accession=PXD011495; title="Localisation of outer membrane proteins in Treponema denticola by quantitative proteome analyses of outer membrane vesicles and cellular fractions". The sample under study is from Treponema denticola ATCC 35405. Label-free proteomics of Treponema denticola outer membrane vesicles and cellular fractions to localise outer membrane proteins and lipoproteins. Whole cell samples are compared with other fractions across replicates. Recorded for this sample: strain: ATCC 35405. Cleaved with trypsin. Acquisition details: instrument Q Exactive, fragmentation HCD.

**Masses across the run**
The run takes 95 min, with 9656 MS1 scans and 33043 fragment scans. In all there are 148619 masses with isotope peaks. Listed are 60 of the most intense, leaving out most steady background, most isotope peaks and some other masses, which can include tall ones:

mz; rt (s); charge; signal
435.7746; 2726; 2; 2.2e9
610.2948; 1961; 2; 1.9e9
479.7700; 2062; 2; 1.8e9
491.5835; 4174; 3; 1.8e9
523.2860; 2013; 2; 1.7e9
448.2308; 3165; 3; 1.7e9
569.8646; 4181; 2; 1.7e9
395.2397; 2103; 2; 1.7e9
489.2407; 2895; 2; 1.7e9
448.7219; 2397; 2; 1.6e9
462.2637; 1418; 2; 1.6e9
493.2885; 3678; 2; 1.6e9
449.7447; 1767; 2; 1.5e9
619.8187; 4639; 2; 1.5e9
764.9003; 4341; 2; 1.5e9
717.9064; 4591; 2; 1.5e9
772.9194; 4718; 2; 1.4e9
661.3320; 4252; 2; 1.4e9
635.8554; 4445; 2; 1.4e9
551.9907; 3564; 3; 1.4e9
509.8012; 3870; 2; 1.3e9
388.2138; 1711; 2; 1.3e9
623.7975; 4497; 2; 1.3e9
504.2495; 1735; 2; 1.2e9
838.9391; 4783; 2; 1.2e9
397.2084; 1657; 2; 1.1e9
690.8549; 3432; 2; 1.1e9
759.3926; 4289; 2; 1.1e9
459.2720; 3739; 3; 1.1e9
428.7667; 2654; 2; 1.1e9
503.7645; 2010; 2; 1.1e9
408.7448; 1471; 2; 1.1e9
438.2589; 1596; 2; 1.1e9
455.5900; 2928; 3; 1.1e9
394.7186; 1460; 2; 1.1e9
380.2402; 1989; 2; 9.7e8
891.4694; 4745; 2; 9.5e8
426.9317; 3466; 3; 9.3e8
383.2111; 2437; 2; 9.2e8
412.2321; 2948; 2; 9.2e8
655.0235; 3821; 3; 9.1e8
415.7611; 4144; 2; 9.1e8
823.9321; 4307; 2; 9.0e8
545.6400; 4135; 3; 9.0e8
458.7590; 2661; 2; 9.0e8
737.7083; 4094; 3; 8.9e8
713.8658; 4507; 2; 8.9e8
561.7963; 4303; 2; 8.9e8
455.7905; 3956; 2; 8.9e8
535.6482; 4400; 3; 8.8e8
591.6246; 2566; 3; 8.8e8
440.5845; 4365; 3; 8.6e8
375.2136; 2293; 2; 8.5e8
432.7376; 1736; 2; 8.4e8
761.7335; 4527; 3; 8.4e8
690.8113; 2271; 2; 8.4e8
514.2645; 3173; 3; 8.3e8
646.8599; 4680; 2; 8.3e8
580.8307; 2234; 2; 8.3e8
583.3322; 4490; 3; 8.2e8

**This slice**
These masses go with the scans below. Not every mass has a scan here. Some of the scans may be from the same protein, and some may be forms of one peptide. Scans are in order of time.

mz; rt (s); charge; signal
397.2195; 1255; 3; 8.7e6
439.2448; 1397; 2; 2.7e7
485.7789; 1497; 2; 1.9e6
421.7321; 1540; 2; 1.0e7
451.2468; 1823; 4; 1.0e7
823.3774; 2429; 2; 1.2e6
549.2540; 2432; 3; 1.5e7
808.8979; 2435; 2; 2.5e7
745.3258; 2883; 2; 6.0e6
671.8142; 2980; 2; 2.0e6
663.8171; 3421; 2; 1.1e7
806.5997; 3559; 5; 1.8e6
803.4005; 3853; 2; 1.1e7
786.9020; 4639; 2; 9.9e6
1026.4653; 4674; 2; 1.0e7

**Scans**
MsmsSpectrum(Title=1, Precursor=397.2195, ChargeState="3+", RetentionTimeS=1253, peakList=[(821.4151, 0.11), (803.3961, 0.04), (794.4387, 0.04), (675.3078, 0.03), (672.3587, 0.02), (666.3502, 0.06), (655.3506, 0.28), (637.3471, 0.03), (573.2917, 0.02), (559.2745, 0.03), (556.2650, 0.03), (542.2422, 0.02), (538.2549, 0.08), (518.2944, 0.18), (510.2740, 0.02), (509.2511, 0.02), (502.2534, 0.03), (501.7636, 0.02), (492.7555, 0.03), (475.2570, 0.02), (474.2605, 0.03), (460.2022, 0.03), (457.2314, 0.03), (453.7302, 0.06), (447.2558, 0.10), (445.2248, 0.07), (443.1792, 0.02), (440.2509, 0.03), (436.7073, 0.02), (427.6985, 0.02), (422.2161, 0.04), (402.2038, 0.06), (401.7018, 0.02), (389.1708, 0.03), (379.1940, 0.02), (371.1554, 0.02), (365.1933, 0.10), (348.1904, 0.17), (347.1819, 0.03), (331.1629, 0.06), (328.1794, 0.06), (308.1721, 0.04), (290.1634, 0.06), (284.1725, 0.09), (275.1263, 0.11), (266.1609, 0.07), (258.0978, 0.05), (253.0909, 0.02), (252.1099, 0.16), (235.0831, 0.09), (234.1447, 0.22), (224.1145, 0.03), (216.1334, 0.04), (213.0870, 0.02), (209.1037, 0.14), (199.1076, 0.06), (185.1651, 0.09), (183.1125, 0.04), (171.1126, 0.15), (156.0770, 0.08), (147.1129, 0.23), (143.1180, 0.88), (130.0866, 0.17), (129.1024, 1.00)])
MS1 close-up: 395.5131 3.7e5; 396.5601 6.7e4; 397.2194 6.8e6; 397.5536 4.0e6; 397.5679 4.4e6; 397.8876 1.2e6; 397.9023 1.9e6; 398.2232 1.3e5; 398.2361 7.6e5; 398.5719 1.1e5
Peak assignments:
y1-H2O	129.1024
a2	143.1180
y6	655.3506
y1	147.1129
y2	234.1447
y5	518.2944
y1-NH3	130.0866
y3	348.1904
int. NH	252.1099
b2	171.1126
int. HA	209.1037
int. HH	275.1263
int. INH	365.1933
y4	447.2558
y8++	453.7302
y6++	328.1794
y3-NH3	331.1629
y2-H2O	216.1334
int. HAVN	422.2161
int. HAV	308.1721
int. INHH	502.2534
y6-H2O	637.3471
int. NHHA	460.2022
int. NHH	389.1708
int. NH-CO	224.1145
b6	672.3587
y9++	510.2740
y9-NH3++	501.7636
Top hit: AVINHHAVNSK (secure)
Source protein: Phosphoribosylformylglycinamidine synthase subunit PurL (purL, Q73N76)

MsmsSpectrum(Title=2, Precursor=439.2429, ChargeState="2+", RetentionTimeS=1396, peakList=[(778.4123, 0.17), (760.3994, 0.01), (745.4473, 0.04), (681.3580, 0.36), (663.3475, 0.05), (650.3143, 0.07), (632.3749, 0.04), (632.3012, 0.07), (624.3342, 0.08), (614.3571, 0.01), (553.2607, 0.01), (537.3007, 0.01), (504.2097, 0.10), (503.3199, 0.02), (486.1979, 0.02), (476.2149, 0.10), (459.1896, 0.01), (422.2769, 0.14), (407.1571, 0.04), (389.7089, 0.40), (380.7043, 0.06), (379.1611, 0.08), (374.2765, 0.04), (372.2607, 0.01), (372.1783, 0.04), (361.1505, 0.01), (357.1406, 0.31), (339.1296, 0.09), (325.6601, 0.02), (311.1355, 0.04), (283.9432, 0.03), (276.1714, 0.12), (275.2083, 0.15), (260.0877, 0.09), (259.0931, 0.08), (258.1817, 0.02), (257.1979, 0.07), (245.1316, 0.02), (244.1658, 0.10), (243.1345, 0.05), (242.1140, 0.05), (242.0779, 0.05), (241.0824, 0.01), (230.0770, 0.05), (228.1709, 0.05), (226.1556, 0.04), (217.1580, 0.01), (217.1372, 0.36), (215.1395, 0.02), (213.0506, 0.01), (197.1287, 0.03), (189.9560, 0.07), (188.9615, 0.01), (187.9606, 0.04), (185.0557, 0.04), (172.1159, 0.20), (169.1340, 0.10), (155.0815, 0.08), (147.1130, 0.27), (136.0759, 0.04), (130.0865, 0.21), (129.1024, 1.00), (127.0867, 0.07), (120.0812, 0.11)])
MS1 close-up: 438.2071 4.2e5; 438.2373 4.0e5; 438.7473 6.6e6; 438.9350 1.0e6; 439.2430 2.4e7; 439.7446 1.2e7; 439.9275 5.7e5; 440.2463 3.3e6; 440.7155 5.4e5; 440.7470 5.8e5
Peak assignments:
y1-H2O	129.1024
y7++	389.7089
y6	681.3580
int. PGSD	357.1406
y1	147.1130
y1-NH3	130.0865
y7	778.4123
y2	275.2083
y3	422.2769
immonium F	120.0812
int. PGSDF	504.2097
a2	169.1340
int. GSD	260.0877
y5	624.3342
int. PGSDFK	632.3012
y2-H2O	257.1979
y7-H2O++	380.7043
int. GSD-H2O	242.0779
int. PGS	242.1140
y6-H2O	663.3475
int. GSDF	407.1571
a3	226.1556
b2	197.1287
y2-NH3	258.1817
y7-H2O	760.3994
y4	537.3007
Top hit: VPGSDFKK (secure)
Source protein: Phosphoribosylformylglycinamidine synthase subunit PurL (purL, Q73N76)

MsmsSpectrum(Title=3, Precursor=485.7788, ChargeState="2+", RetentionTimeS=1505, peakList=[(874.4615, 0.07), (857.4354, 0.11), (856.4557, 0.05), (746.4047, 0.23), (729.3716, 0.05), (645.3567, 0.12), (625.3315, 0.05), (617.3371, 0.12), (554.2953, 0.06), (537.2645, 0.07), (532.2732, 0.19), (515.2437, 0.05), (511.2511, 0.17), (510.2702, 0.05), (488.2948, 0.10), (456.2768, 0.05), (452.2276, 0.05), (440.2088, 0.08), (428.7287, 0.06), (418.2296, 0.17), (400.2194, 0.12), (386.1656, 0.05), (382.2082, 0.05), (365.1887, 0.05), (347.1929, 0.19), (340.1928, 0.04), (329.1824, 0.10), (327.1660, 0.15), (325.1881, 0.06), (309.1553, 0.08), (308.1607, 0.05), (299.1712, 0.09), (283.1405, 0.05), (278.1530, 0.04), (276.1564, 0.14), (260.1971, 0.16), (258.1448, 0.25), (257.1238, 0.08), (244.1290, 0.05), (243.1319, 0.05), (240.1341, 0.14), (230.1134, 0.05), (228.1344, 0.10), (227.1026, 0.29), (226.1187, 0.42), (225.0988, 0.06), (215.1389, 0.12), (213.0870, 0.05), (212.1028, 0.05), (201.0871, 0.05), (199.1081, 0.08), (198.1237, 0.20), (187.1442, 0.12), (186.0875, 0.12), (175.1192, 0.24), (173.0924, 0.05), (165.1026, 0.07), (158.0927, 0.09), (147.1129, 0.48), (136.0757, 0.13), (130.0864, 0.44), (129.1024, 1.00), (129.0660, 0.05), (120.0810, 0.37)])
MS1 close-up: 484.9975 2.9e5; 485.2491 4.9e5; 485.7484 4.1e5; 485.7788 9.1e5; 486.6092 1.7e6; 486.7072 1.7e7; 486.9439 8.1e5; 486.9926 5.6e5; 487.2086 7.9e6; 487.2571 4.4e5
Peak assignments:
y1-H2O	129.1024
y1	147.1129
y1-NH3	130.0864
y6	729.3716
y6++	365.1887
y2	278.1530
Top hit: KLHSNIMK (uncertain)
Source protein: Phosphoribosylformylglycinamidine synthase subunit PurL (purL, Q73N76), if the peptide is right

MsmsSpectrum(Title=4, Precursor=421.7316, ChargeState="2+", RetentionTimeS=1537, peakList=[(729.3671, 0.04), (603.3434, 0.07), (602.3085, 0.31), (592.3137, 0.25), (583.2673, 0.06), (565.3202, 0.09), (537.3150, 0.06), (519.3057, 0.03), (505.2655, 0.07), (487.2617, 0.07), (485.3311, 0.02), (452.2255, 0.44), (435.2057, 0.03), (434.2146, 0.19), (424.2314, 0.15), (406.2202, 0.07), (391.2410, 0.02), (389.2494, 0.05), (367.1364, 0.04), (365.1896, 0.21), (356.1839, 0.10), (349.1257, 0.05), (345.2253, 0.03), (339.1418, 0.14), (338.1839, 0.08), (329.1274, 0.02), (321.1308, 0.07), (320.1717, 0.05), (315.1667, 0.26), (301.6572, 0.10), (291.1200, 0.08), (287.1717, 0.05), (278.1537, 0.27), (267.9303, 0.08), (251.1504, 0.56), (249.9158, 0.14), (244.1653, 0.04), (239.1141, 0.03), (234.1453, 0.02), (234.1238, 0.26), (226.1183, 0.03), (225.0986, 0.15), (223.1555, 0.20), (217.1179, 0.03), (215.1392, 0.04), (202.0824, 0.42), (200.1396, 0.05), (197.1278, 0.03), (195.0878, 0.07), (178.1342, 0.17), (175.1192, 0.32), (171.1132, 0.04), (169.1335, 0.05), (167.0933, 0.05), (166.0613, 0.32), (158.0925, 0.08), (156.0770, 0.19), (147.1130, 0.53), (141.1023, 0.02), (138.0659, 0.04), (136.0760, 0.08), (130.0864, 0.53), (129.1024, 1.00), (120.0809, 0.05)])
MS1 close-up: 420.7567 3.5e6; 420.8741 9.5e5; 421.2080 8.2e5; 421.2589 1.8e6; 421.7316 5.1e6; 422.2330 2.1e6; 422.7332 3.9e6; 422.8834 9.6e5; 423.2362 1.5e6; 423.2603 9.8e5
Peak assignments:
y1-H2O	129.1024
b2	251.1504
y1-NH3	130.0864
y1	147.1130
b4	452.2255
y2	278.1537
int. SNI	315.1667
y5	592.3137
y6++	365.1896
a2	223.1555
b4-H2O	434.2146
a4	424.2314
int. HSN	339.1418
y6-H2O++	356.1839
b3	338.1839
int. HSN-H2O	321.1308
b3-H2O	320.1717
y6	729.3671
y3	391.2410
Top hit: LHSNIMK (secure)
Source protein: Phosphoribosylformylglycinamidine synthase subunit PurL (purL, Q73N76)

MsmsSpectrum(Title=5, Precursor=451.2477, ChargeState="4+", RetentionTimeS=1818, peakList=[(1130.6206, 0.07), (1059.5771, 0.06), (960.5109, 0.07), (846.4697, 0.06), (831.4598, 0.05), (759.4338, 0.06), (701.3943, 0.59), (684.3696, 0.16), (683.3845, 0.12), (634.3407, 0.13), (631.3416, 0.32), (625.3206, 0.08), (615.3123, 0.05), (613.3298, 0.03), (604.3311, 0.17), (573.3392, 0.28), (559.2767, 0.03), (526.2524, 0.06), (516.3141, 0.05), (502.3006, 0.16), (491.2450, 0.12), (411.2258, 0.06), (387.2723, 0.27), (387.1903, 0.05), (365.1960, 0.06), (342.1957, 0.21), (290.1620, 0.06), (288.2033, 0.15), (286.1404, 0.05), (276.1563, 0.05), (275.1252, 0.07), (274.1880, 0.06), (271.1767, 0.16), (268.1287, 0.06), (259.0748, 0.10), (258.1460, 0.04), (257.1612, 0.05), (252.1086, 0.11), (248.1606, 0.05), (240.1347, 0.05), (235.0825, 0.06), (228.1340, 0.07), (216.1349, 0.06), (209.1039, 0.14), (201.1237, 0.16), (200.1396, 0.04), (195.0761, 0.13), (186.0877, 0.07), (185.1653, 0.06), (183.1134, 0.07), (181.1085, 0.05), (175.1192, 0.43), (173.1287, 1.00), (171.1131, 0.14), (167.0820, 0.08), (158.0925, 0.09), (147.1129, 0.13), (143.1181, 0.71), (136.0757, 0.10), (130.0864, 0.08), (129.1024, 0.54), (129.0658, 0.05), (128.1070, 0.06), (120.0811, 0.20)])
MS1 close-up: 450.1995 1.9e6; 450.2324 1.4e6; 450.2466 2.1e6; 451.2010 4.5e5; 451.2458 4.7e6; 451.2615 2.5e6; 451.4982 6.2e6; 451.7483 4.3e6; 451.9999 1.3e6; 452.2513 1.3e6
Against scan 1, this peptide measures about 612.33 Da heavier. Shared peaks include scan 1's b2. Moved by the same mass: scan 1's y1 to 759.4338 (y6 here), y2 to 846.4697 (y7 here), y3 to 960.5109 (y8 here), y4 to 1059.5771 (y9 here), y5 to 1130.6206 (y10 here).
Peak assignments:
a2	143.1181
y1	175.1192
y5	631.3416
y3	387.2723
y4	502.3006
b2	171.1131
y11++	634.3407
y1-NH3	158.0925
y10	1130.6206
y8	960.5109
y6	759.4338
y2	274.1880
y9	1059.5771
y7	846.4697
int. INH	365.1960
y2-NH3	257.1612
y5-H2O	613.3298
Top hit: AVINHHAVNSKEDIVR (secure)
Source protein: Phosphoribosylformylglycinamidine synthase subunit PurL (purL, Q73N76)

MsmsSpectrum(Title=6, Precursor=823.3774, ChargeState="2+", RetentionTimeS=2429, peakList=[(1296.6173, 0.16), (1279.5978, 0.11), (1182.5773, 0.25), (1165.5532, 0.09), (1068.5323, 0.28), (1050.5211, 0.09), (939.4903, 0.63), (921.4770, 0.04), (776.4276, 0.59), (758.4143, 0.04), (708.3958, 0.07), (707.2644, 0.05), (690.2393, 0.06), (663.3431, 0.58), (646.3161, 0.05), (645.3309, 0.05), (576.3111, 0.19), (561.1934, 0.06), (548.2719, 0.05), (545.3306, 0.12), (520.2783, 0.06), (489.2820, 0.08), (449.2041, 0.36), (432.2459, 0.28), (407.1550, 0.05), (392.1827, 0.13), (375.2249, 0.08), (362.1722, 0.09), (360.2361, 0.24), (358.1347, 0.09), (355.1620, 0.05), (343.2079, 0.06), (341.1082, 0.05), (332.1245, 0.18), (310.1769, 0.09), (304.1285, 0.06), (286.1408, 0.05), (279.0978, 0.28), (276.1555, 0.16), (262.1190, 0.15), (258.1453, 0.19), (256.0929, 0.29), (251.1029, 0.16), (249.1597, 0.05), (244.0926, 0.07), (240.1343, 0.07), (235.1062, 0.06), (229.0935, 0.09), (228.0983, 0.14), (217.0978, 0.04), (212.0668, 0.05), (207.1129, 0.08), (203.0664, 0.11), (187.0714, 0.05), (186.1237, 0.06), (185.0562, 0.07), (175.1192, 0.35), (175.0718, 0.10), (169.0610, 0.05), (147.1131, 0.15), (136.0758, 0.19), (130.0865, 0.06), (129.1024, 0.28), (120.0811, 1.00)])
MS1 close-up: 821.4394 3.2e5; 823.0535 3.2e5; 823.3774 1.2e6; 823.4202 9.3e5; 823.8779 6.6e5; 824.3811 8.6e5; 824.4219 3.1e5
Peak assignments:
immonium F	120.0811
y8	939.4903
y7	776.4276
y6	663.3431
y1	175.1192
y9	1068.5323
y10	1182.5773
y3	360.2361
y5	576.3111
immonium Y	136.0758
b3-H2O	332.1245
y11	1296.6173
int. FN	262.1190
y11-NH3	1279.5978
b2	203.0664
a2	175.0718
int. NNE	358.1347
y10-NH3	1165.5532
y9-H2O	1050.5211
int. NN	229.0935
int. SF-CO	207.1129
y4	489.2820
int. NE	244.0926
b2-H2O	185.0562
b6-NH3	690.2393
int. SF	235.1062
b5-NH3	561.1934
y3-NH3	343.2079
int. GK	186.1237
int. EG	187.0714
int. NEY	407.1550
y6-NH3	646.3161
b6	707.2644
int. EG-H2O	169.0610
y6-H2O	645.3309
y8-H2O	921.4770
y7-H2O	758.4143
int. SF-H2O	217.0978
Top hit: DSFNNEYLSSEGKR (secure)
Source protein: Phosphoribosylformylglycinamidine synthase subunit PurL (purL, Q73N76)

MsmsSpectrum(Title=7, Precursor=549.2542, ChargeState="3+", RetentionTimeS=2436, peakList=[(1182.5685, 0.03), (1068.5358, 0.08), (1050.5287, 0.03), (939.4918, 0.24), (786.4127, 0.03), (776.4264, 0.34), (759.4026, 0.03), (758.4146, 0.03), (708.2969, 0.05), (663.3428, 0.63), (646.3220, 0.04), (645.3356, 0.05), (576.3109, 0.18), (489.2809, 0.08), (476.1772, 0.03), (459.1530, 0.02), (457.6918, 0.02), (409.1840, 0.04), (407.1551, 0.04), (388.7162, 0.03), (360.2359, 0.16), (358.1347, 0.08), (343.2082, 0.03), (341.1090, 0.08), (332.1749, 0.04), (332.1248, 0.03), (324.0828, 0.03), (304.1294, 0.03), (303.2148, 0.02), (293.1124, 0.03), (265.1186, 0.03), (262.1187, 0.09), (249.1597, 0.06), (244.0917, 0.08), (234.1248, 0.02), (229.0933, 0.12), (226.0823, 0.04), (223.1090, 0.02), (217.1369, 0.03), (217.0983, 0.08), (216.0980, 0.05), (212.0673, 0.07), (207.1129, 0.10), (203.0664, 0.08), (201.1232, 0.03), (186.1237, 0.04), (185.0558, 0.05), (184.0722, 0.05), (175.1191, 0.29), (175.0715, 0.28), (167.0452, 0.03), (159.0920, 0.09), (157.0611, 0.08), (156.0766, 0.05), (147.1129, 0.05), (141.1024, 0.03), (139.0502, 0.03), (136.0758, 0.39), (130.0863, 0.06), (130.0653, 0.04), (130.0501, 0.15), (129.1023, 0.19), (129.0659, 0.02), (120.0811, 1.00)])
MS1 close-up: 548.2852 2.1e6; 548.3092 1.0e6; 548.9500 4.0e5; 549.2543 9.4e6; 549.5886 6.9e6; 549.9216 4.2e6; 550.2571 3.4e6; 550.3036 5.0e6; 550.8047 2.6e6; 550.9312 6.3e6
The same neutral mass as scan 6, in a different charge state and at about the same time. Shared peaks include scan 6's y3, y4, y5, y6, y7, y8, y9 and y10.
Peak assignments:
immonium F	120.0811
y6	663.3428
immonium Y	136.0758
y7	776.4264
y1	175.1191
a2	175.0715
y8	939.4918
y5	576.3109
y3	360.2359
int. NN	229.0933
int. FN	262.1187
int. NNE	358.1347
b2	203.0664
y4	489.2809
int. NE	244.0917
y9	1068.5358
y6-H2O	645.3356
b2-H2O	185.0558
int. NE-CO	216.0980
int. NEY	407.1551
int. NE-H2O	226.0823
int. GK	186.1237
y6-NH3	646.3220
y6++	332.1749
b3-H2O	332.1248
int. EY-CO	265.1186
y10	1182.5685
y7-NH3	759.4026
y7-H2O	758.4146
int. LS	201.1232
y7++	388.7162
int. EY	293.1124
y9-H2O	1050.5287
y3-NH3	343.2082
int. FN-CO	234.1248
y2	303.2148
Top hit: DSFNNEYLSSEGKR (secure)
Source protein: Phosphoribosylformylglycinamidine synthase subunit PurL (purL, Q73N76)

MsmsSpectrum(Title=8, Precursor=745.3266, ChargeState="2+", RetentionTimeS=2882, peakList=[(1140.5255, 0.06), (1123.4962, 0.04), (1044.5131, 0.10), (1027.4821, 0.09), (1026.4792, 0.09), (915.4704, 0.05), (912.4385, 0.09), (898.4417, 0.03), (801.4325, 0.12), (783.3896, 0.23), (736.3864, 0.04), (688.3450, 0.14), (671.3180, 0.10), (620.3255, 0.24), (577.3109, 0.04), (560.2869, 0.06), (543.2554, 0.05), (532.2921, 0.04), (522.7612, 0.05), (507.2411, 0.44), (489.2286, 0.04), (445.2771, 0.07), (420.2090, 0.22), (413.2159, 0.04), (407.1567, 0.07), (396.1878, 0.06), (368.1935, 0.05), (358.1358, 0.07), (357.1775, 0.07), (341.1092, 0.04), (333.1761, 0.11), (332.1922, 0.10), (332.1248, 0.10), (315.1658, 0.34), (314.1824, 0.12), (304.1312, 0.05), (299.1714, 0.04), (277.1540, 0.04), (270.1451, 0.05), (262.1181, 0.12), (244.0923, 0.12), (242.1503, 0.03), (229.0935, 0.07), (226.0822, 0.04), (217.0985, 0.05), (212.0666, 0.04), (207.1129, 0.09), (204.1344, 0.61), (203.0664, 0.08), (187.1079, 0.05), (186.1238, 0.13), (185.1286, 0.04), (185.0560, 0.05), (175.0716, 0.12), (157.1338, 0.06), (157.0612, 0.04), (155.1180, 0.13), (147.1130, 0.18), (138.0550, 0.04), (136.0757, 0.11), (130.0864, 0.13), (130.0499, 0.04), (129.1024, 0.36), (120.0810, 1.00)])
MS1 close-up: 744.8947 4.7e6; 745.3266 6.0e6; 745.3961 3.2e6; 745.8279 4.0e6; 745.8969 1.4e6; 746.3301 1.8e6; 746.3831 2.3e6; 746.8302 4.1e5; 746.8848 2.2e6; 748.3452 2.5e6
Compared with scan 6, the neutral mass is about 156.10 Da lighter. Recurring here: scan 6's b2. Shifted by that mass: scan 6's y3 to 204.1344 (y2 here), y4 to 333.1761 (y3 here), y5 to 420.2090 (y4 here), y6 to 507.2411 (y5 here), y7 to 620.3255 (y6 here).
Peak assignments:
immonium F	120.0810
y2	204.1344
y5	507.2411
y1-H2O	129.1024
y3-H2O	315.1658
y6	620.3255
y7	783.3896
y4	420.2090
y1	147.1130
y2-H2O	186.1238
y1-NH3	130.0864
a2	175.0716
int. FN	262.1181
int. NE	244.0923
immonium Y	136.0757
y3	333.1761
b3-H2O	332.1248
y8	912.4385
y9 M+1	1027.4821
y9	1026.4792
b2	203.0664
int. NNE	358.1358
int. NEY	407.1567
int. NN	229.0935
y10	1140.5255
b2-H2O	185.0560
y2-NH3	187.1079
y10-NH3	1123.4962
y5-H2O	489.2286
int. NE-H2O	226.0822
int. YL	277.1540
Top hit: DSFNNEYLSSEGK (secure)
Source protein: Phosphoribosylformylglycinamidine synthase subunit PurL (purL, Q73N76)

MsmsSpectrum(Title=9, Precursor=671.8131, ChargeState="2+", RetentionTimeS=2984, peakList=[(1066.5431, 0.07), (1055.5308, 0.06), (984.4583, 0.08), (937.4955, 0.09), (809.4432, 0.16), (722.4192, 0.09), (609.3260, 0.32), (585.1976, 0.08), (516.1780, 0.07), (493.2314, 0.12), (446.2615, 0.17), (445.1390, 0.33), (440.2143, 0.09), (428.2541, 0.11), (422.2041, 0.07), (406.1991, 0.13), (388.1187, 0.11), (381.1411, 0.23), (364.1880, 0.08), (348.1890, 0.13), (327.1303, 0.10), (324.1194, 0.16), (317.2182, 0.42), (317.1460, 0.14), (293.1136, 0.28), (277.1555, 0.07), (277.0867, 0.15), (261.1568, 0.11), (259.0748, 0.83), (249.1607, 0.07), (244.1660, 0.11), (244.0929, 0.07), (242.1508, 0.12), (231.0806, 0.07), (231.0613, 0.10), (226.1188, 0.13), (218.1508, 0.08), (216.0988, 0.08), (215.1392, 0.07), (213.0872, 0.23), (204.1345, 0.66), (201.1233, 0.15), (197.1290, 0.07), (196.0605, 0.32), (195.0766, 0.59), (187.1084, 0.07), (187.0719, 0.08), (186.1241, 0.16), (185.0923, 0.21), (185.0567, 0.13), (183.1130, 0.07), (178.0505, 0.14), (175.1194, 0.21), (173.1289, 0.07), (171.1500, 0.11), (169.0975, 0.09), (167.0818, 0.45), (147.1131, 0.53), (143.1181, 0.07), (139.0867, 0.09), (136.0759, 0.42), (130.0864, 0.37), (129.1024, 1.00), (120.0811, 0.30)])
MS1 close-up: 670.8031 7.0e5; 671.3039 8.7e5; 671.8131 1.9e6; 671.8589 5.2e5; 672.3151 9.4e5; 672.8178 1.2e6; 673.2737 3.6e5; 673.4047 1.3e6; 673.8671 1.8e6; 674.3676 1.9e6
Peak assignments:
y1-H2O	129.1024
b2-H2O	259.0748
y2	204.1345
y1	147.1131
y3	317.2182
immonium Y	136.0759
y1-NH3	130.0864
b4-H2O	445.1390
y5	609.3260
int. YE	293.1136
b2-CH4SO	213.0872
y4	446.2615
y2-H2O	186.1241
y7	809.4432
int. SI	201.1233
b2	277.0867
int. IYE	406.1991
int. SIYE	493.2314
y4-H2O	428.2541
b3-H2O	388.1187
y9	937.4955
int. GAS	216.0988
int. EG	187.0719
int. SIY	364.1880
b5-H2O	516.1780
int. SI-CO	173.1289
int. IY-CO	249.1607
y2-NH3	187.1084
y10	1066.5431
int. SI-H2O	183.1130
int. IY	277.1555
Top hit: EM(+15.99)EGASIYEIGK (secure)
Source protein: Phosphoribosylformylglycinamidine synthase subunit PurL (purL, Q73N76)

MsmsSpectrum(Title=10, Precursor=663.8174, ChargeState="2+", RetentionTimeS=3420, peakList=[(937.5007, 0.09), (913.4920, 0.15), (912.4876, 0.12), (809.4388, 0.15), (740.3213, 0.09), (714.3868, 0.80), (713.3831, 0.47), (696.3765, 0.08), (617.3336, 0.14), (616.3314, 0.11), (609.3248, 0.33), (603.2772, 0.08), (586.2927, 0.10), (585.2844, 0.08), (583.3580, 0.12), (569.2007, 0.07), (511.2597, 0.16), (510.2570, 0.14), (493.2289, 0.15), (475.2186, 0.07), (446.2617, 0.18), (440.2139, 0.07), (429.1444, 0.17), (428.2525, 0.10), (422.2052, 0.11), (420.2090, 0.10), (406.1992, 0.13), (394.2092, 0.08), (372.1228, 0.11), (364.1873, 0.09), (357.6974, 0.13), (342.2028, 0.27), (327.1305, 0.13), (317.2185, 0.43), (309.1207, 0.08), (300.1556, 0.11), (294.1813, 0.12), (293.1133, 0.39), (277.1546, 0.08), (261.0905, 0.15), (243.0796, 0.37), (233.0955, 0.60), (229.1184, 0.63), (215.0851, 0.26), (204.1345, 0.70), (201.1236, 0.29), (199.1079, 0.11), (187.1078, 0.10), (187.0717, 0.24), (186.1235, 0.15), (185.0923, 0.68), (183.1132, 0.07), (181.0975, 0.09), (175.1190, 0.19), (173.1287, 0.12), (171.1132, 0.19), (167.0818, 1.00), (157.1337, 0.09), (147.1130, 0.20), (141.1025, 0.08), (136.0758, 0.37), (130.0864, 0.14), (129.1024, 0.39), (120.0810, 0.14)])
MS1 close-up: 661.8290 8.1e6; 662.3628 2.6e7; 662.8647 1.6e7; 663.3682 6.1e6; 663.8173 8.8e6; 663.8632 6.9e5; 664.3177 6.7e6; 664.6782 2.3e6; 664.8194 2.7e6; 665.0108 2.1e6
Relative to scan 9, this peptide measures about 15.99 Da lighter. The peaks in common include scan 9's y1, y2, y3, y4, y5, y7 and y9. Moved by the same mass: scan 9's b2 to 261.0905.
Peak assignments:
y2	204.1345
a2	233.0955
y3	317.2185
y1-H2O	129.1024
b2-H2O	243.0796
immonium Y	136.0758
y5	609.3248
y1	147.1130
y4	446.2617
b4-H2O	429.1444
y2-H2O	186.1235
int. SIYE	493.2289
b2	261.0905
y7	809.4388
y1-NH3	130.0864
int. IYE	406.1992
b3-H2O	372.1228
int. EIG	300.1556
y4-H2O	428.2525
y2-NH3	187.1078
y9	937.5007
int. SIY	364.1873
Top hit: EMEGASIYEIGK (secure)
Source protein: Phosphoribosylformylglycinamidine synthase subunit PurL (purL, Q73N76)
Apparently also in the isolation window: IDLAPTPPVTDGK/2 at m/z 662.36, with b2 229.1184, b3 342.2028, y4 420.2090, y6 616.3314, y7 713.3831

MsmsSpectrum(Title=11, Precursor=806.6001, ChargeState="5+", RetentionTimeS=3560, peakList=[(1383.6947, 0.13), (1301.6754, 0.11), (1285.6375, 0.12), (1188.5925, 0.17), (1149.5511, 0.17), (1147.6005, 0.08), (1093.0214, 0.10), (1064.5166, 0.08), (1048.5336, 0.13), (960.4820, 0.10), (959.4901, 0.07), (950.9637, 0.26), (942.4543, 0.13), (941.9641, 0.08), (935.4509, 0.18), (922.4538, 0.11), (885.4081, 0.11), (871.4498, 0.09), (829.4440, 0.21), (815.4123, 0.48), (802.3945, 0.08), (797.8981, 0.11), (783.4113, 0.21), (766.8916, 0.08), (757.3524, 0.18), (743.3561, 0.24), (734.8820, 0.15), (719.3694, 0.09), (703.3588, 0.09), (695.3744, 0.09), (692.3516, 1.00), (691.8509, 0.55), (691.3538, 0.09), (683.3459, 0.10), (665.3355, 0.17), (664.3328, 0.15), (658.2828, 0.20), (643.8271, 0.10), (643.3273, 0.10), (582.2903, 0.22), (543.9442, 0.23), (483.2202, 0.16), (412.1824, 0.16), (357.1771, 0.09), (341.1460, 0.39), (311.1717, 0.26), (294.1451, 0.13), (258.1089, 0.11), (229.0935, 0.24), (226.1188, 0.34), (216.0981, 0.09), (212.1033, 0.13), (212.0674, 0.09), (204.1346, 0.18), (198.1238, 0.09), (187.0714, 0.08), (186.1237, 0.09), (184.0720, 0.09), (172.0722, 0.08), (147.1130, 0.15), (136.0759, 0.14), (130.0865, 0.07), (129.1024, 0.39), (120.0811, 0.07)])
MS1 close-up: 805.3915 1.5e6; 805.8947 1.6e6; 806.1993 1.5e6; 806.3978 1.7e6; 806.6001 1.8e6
Peak assignments:
y15++	815.4123
int. PQD	341.1460
y1-H2O	129.1024
b17++	950.9637
int. NVP	311.1717
y7-CH4SO	743.3561
y15+++	543.9442
int. PQDAAV	582.2903
b14++	783.4113
b5	658.2828
y2	204.1346
b6	757.3524
y8	935.4509
b21++	1149.5511
int. PQDA	412.1824
int. PQDAA	483.2202
y1	147.1130
b13++	734.8820
immonium Y	136.0759
b17-NH3++	942.4543
y9	1048.5336
b7	885.4081
int. DAA	258.1089
b16++	922.4538
y8-CH4SO	871.4498
y2-H2O	186.1237
int. GGT	216.0981
int. EVQ	357.1771
b17-H2O++	941.9641
y10	1147.6005
y14++	766.8916
parent-H2O^5	802.3945
y1-NH3	130.0865
Top hit: LYDHEVQGGTVLRPYDGPEGNVPQDAAVIKPM(+15.99)ETEGK as its M+3 isotope (probable)
Source protein: Phosphoribosylformylglycinamidine synthase subunit PurL (purL, Q73N76)

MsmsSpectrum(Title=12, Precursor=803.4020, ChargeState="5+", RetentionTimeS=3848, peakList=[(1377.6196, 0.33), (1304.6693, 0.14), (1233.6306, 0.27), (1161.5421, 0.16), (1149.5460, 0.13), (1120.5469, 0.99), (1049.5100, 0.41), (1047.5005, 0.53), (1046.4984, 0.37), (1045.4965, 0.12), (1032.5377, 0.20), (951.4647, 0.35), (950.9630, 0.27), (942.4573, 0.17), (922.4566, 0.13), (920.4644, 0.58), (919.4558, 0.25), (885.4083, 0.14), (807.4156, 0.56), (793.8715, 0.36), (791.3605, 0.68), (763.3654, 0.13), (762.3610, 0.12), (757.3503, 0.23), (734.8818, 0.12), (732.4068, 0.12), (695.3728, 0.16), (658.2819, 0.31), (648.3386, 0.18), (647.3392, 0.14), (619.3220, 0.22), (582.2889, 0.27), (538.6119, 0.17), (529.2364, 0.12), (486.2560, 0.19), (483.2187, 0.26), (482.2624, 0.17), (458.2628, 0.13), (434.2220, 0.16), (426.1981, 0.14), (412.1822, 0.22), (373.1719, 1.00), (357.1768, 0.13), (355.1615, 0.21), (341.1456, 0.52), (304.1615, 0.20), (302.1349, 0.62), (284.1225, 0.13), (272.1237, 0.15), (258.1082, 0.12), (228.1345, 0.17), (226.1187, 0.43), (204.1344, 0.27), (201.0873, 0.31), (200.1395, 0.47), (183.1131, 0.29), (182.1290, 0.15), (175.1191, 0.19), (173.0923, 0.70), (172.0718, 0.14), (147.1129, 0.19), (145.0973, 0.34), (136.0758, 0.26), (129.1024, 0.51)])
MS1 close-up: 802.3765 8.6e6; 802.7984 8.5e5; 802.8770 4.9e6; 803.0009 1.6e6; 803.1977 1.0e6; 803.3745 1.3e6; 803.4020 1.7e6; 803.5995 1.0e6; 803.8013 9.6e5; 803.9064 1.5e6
Peak assignments:
y7	791.3605
y8 M+1	920.4644
y15++	807.4156
int. PQD	341.1456
y1-H2O	129.1024
b17++ M+1	951.4647
b5	658.2819
int. PQDAAV	582.2889
y2	204.1344
b17++	950.9630
immonium Y	136.0758
int. PQDAA	483.2187
y8	919.4558
b6	757.3503
int. PQDA	412.1822
y9	1032.5377
y1	147.1129
b17-NH3++	942.4573
y15+++	538.6119
y4	434.2220
b7	885.4083
b21++	1149.5460
int. GPE	284.1225
int. EVQ	357.1768
b16++	922.4566
b13++	734.8818
int. DAA	258.1082
b4	529.2364
Top hit: LYDHEVQGGTVLRPYDGPEGNVPQDAAVIKPMETEGK as its M+3 isotope (probable)
Source protein: Phosphoribosylformylglycinamidine synthase subunit PurL (purL, Q73N76)

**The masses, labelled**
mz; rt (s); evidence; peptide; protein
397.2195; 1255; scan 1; AVINHHAVNSK; purL
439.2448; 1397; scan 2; VPGSDFKK; purL
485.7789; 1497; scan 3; KLHSNIMK (uncertain); purL, if the peptide is right
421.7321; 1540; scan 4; LHSNIMK; purL
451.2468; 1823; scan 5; AVINHHAVNSKEDIVR; purL
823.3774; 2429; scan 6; DSFNNEYLSSEGKR; purL
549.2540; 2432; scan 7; DSFNNEYLSSEGKR; purL
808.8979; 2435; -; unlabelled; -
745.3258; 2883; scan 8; DSFNNEYLSSEGK; purL
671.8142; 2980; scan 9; EM(+15.99)EGASIYEIGK; purL
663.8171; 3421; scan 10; EMEGASIYEIGK; purL
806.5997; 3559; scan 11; LYDHEVQGGTVLRPYDGPEGNVPQDAAVIKPM(+15.99)ETEGK as its M+3 isotope; purL
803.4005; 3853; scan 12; LYDHEVQGGTVLRPYDGPEGNVPQDAAVIKPMETEGK as its M+3 isotope; purL
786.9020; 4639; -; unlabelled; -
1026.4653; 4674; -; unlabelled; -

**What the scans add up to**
- Scans 1, 2, 4, 5, 6, 7, 8, 9, 10, 11 and 12: 8 peptides of Phosphoribosylformylglycinamidine synthase subunit PurL (purL, Q73N76). These scans cover residues 444-496, 582-595, 616-623, 671-677 and 746-757 of its 766 residues. Scan 3 may belong here too.